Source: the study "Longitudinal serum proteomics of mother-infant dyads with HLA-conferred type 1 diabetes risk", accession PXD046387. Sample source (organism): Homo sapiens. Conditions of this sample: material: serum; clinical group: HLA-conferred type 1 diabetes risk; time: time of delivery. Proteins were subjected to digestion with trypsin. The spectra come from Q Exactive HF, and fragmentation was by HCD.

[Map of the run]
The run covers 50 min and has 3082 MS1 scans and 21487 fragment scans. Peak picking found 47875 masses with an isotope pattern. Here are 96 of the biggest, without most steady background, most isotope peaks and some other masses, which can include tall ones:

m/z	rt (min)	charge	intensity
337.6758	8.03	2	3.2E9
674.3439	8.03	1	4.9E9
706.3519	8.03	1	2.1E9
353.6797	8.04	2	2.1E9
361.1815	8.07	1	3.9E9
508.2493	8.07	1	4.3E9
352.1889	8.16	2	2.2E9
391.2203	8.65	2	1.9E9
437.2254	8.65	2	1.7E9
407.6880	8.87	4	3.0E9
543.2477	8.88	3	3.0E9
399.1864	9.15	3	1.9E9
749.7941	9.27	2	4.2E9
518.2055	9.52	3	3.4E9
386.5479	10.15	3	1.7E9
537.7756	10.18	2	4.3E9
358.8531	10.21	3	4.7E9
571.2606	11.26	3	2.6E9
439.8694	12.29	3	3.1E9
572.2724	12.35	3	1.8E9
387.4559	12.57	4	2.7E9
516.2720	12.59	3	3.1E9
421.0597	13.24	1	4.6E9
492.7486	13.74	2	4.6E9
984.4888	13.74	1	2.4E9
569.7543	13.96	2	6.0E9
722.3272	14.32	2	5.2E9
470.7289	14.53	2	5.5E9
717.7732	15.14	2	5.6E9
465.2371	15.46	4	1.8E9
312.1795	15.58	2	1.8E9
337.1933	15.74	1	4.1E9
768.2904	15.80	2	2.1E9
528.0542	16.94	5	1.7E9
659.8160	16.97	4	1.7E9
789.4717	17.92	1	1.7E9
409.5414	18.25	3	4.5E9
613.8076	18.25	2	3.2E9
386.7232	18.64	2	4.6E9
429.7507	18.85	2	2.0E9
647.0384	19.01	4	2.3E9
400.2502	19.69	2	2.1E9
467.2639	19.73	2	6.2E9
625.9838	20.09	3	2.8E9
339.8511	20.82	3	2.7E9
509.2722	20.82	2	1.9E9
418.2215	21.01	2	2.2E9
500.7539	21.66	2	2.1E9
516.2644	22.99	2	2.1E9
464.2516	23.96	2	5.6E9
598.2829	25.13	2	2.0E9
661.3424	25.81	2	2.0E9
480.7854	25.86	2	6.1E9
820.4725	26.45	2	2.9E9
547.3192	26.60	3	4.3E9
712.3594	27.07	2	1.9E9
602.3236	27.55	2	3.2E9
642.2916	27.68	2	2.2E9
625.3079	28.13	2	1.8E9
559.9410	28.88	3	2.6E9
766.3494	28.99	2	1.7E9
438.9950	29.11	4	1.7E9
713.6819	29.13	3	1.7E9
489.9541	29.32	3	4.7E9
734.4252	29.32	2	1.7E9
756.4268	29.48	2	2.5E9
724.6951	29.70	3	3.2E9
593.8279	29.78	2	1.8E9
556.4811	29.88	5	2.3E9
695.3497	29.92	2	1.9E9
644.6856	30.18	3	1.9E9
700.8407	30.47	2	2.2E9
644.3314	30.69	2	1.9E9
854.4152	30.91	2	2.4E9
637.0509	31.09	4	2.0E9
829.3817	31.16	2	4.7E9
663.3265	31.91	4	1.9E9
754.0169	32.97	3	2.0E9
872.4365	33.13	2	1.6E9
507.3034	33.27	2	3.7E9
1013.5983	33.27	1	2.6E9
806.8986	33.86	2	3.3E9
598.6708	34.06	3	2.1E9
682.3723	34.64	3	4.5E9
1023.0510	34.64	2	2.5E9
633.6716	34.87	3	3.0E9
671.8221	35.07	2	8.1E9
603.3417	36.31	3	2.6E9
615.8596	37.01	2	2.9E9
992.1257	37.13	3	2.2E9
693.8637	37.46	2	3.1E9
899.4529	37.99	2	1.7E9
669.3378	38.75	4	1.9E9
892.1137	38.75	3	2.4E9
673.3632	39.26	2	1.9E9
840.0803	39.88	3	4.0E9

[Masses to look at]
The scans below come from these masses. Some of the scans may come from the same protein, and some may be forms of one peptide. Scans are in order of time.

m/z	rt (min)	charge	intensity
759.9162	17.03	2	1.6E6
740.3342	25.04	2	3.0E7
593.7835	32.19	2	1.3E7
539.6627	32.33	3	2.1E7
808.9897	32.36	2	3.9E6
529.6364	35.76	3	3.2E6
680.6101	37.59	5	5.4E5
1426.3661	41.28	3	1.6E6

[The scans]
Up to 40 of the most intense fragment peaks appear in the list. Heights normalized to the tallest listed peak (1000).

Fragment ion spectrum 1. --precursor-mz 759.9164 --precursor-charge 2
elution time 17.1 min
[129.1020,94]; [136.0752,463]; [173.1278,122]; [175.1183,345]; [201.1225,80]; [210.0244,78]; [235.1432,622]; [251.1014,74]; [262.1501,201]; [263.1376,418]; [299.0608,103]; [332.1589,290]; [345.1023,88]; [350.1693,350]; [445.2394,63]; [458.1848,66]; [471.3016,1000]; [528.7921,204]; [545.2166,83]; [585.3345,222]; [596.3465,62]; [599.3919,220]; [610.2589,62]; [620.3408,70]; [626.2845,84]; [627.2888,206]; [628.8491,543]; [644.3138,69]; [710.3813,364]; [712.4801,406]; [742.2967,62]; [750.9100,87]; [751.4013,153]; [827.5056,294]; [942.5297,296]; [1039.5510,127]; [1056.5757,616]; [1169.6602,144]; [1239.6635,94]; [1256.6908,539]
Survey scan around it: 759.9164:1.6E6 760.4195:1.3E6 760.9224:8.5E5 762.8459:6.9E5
Proposed peptide: VYSLNDDLKPAKR (very strong, 99%)
Source protein: Complement C5 (C5, P01031)
Assigned peaks: 471.3016: y4, 235.1432: a2, 1056.5757: y9, 628.8491: y11^2, 1256.6908: y11, 136.0752: immonium Y, 263.1376: b2, 712.4801: y6, 710.3813: y12^2, 350.1693: b3, 175.1183: y1, 942.5297: y8, 827.5056: y7, 332.1589: b3-H2O, 585.3345: y10^2, 599.3919: y5, 528.7921: y9^2, 751.4013: precursor-NH3^2, 1169.6602: y10, 1039.5510: y9-NH3, 173.1278: SL-CO internal, 1239.6635: y11-NH3, 345.1023: NDD internal, 750.9100: precursor-H2O^2, 201.1225: SL internal, 251.1014: YS internal, 620.3408: y11-NH3^2, 458.1848: LNDD internal, 445.2394: b4-H2O

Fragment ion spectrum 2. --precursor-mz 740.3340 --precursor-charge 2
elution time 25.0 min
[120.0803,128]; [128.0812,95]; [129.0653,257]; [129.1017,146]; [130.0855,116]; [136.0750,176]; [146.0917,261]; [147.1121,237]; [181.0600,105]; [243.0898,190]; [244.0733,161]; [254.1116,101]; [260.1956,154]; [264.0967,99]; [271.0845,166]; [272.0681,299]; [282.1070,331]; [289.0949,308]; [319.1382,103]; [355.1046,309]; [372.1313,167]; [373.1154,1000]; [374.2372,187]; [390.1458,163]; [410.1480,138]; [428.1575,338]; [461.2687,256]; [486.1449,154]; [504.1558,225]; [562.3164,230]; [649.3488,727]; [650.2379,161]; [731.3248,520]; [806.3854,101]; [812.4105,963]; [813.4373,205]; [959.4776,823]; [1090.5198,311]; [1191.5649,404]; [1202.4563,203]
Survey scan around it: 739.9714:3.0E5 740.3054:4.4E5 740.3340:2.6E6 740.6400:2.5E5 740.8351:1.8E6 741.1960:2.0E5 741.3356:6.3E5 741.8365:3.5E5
Proposed peptide: QC[Carbamidomethyl]TMFYSTSNIK (very strong, 99%)
Source protein: Complement C5 (C5, P01031)
Assigned peaks: 373.1154: b3-NH3, 812.4105: y7, 959.4776: y8, 649.3488: y6, 731.3248: precursor-H2O^2, 1191.5649: y10, 1090.5198: y9, 289.0949: b2, 272.0681: b2-NH3, 461.2687: y4, 147.1121: y1, 562.3164: y5, 504.1558: b4-NH3, 1202.4563: b10-H2O, 374.2372: y3, 136.0750: immonium Y, 372.1313: b3-H2O, 271.0845: b2-H2O, 390.1458: b3, 650.2379: b5-H2O, 260.1956: y2, 129.1017: y1-H2O, 120.0803: immonium F, 130.0855: y1-NH3

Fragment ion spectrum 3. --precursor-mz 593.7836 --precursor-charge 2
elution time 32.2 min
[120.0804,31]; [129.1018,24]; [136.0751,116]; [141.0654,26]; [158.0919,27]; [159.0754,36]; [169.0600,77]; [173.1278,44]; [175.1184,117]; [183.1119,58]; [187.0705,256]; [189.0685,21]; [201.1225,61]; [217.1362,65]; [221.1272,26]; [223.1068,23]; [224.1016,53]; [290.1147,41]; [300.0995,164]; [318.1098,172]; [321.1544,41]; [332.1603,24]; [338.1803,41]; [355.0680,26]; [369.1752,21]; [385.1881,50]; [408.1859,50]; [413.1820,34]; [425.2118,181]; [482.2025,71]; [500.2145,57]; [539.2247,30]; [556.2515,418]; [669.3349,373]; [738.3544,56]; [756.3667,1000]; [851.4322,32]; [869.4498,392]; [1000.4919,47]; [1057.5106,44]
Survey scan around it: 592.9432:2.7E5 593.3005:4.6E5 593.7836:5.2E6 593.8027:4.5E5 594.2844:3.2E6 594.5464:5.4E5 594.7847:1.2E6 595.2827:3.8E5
Proposed peptide: EGMLSIMSYR (very strong, 99%)
Source protein: Complement C5 (C5, P01031)
Assigned peaks: 756.3667: y6, 556.2515: y4, 869.4498: y7, 669.3349: y5, 187.0705: b2, 425.2118: y3, 318.1098: b3, 300.0995: b3-H2O, 175.1184: y1, 136.0751: immonium Y, 169.0600: b2-H2O, 201.1225: LS internal, 183.1119: LS-H2O internal, 500.2145: b5-H2O, 738.3544: y6-H2O, 408.1859: y3-NH3, 1000.4919: y8, 173.1278: LS-CO internal, 1057.5106: y9, 338.1803: y2, 290.1147: a3, 321.1544: y2-NH3, 159.0754: a2, 413.1820: b4-H2O, 851.4322: y7-H2O, 539.2247: y4-NH3, 158.0919: y1-NH3, 332.1603: MLS internal, 189.0685: GM internal

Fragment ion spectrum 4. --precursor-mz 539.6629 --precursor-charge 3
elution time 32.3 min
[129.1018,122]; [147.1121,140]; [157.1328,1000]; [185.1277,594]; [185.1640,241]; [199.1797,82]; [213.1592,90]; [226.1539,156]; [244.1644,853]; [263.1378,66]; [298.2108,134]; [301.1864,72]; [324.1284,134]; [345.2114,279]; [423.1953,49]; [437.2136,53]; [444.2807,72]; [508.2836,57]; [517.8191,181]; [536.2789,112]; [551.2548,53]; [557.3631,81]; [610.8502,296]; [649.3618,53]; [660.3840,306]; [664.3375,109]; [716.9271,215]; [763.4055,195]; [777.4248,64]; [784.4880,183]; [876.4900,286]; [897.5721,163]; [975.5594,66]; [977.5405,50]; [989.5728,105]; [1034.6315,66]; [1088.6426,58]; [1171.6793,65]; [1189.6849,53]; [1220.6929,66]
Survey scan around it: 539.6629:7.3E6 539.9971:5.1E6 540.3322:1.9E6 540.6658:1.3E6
Proposed peptide: ALLVGEHLNIIVTPK (very strong, 99%)
Source protein: Complement C5 (C5, P01031)
Assigned peaks: 157.1328: a2, 244.1644: y2, 185.1277: b2, 660.3840: y12^2, 610.8502: y11^2, 345.2114: y3, 185.1640: LV-CO internal, 716.9271: y13^2, 784.4880: y7, 517.8191: y9^2, 897.5721: y8, 226.1539: y2-H2O, 147.1121: y1, 324.1284: GEH internal, 298.2108: b3, 129.1018: y1-H2O, 213.1592: LV internal, 557.3631: y5, 444.2807: y4, 1034.6315: y9, 1220.6929: y11, 437.2136: GEHL internal, 423.1953: VGEH internal

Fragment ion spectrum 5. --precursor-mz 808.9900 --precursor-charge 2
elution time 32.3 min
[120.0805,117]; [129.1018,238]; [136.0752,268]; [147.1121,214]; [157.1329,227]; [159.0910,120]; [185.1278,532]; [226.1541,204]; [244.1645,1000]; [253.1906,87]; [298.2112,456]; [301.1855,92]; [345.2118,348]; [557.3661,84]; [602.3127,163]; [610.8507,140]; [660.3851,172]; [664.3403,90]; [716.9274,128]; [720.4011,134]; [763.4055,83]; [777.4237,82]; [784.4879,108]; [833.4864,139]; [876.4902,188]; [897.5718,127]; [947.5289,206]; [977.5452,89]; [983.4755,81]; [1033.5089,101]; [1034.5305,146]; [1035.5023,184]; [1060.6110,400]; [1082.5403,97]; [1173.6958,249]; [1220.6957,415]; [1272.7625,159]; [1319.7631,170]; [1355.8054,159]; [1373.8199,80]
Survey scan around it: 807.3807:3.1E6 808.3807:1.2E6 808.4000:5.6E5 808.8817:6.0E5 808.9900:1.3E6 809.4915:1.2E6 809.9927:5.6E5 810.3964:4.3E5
Same neutral mass as scan 4, in a different charge state and at about the same time. Recurring here: scan 4's y3, y5, y7, y8, y11, y11^2, y12^2 and y13^2.
Proposed peptide: ALLVGEHLNIIVTPK (very strong, 99%)
Source protein: Complement C5 (C5, P01031)
Assigned peaks: 244.1645: y2, 185.1278: b2, 298.2112: b3, 1220.6957: y11, 1060.6110: b10, 345.2118: y3, 1173.6958: b11, 129.1018: y1-H2O, 157.1329: a2, 147.1121: y1, 947.5289: b9, 226.1541: y2-H2O, 660.3851: y12^2, 1319.7631: y12, 1355.8054: b13-H2O, 1272.7625: b12, 610.8507: y11^2, 833.4864: b8, 720.4011: b7, 716.9274: y13^2, 897.5718: y8, 784.4879: y7, 557.3661: y5, 1373.8199: b13

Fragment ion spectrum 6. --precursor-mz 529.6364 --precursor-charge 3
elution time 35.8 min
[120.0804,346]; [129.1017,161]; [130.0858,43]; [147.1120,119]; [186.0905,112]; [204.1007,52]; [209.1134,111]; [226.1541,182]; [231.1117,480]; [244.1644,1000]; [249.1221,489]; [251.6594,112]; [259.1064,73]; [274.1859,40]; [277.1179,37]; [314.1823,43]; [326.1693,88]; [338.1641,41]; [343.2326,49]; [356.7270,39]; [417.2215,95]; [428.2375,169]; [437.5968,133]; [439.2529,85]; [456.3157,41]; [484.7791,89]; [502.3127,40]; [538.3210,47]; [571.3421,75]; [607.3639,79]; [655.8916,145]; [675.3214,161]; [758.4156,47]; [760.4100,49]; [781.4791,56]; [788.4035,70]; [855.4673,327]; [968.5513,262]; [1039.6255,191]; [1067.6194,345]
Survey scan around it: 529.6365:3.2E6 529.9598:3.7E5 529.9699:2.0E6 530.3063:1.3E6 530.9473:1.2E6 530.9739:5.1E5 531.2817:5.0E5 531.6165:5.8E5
Proposed peptide: EFPYRIPLDLVPK (very strong, 99%)
Source protein: Complement C5 (C5, P01031)
Assigned peaks: 244.1644: y2, 249.1221: a2, 120.0804: immonium F, 226.1541: y2-H2O, 129.1017: y1-H2O, 675.3214: b5-H2O, 655.8916: y11^2, 437.5968: y11^3, 147.1120: y1, 417.2215: PYR internal, 326.1693: PLD internal, 439.2529: IPLD internal, 607.3639: y10^2, 571.3421: y5, 259.1064: b2-H2O, 788.4035: b6-H2O, 781.4791: y7, 343.2326: y3, 538.3210: PLDLV internal, 130.0858: y1-NH3, 338.1641: b5-H2O^2, 456.3157: y4, 277.1179: b2

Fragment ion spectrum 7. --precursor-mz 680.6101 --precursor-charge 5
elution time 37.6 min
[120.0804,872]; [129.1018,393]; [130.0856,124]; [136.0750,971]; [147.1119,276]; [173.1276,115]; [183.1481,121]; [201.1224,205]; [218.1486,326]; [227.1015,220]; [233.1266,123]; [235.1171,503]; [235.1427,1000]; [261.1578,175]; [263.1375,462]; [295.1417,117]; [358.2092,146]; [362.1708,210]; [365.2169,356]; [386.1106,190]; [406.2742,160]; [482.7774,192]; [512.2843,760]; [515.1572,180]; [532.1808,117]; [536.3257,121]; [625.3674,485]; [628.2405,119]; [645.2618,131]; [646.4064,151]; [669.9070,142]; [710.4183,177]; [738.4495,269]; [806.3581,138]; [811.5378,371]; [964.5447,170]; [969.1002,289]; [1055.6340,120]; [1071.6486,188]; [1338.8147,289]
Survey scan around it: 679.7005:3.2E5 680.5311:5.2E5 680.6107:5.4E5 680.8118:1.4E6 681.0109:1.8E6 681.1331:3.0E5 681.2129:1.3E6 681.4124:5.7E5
Proposed peptide: YVLSPYKLNLVATPLFLKPGIPYPIKVQVK (weak, 60%); or another sequence or form (weak, 40%)
Source protein: Complement C5 (C5, P01031), if the peptide is right
Assigned peaks: 235.1427: a2, 136.0750: immonium Y, 120.0804: immonium F, 263.1375: b2, 129.1018: y1-H2O, 811.5378: y7, 365.2169: PGIP internal, 1338.8147: y12, 969.1002: y17^2, 147.1119: y1, 201.1224: LS internal, 482.7774: b8^2, 1071.6486: y9, 261.1578: LF internal, 964.5447: b8, 406.2742: y7^2, 646.4064: y17^3, 358.2092: b3-H2O, 669.9070: y12^2, 130.0856: y1-NH3, 536.3257: y9^2, 173.1276: LS-CO internal

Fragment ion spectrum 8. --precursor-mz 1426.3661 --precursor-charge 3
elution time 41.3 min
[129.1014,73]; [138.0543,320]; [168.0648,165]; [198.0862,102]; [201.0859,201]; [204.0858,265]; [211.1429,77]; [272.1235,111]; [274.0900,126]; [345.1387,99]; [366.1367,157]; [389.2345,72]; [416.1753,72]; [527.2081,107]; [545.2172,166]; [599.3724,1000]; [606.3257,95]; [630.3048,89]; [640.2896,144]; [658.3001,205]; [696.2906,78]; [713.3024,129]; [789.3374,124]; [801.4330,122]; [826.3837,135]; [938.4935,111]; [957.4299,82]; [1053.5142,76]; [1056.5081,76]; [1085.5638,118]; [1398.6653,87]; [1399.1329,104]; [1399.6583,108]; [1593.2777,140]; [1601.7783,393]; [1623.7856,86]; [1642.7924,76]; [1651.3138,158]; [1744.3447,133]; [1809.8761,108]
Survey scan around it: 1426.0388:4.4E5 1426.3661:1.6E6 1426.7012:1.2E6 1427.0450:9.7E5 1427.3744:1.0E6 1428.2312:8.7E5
Proposed peptide: GSAEAELMSVVPVFYVFHYLETGNHWNIFHSDPLIEK isolated at M+1 (strong, 90%)
Source protein: Complement C5 (C5, P01031)
Assigned peaks: 599.3724: y5, 1601.7783: y26^2, 658.3001: b7, 201.0859: AE internal, 545.2172: b6, 1651.3138: y27^2, 640.2896: b7-H2O, 1593.2777: y26-NH3^2, 1744.3447: y29^2, 789.3374: b8, 801.4330: y7, 1085.5638: y9, 938.4935: y8, 272.1235: AEA internal, 1809.8761: y30^2, 527.2081: b6-H2O, 198.0862: b3-H2O, 345.1387: b4, 606.3257: PVFYV internal, 630.3048: a7, 957.4299: b10-H2O, 211.1429: PL internal, 1056.5081: b11-H2O, 1642.7924: y27-NH3^2, 129.1014: y1-H2O, 389.2345: y3, 416.1753: b5

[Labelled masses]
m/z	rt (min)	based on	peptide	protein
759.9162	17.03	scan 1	VYSLNDDLKPAKR	C5
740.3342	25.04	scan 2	QC[Carbamidomethyl]TMFYSTSNIK	C5
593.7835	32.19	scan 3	EGMLSIMSYR	C5
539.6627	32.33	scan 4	ALLVGEHLNIIVTPK	C5
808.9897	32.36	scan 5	ALLVGEHLNIIVTPK	C5
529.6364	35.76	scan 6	EFPYRIPLDLVPK	C5
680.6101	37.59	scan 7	YVLSPYKLNLVATPLFLKPGIPYPIKVQVK (uncertain)	C5, if the peptide is right
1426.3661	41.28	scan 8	GSAEAELMSVVPVFYVFHYLETGNHWNIFHSDPLIEK isolated at M+1	C5

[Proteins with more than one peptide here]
- Scans 1, 2, 3, 4, 5, 6 and 8: 6 peptides of Complement C5 (C5, P01031). These scans cover residues 145-157, 475-489, 958-970, 1006-1042, 1051-1060 and 1504-1515 of its 1676 residues. Scan 7 may belong here too.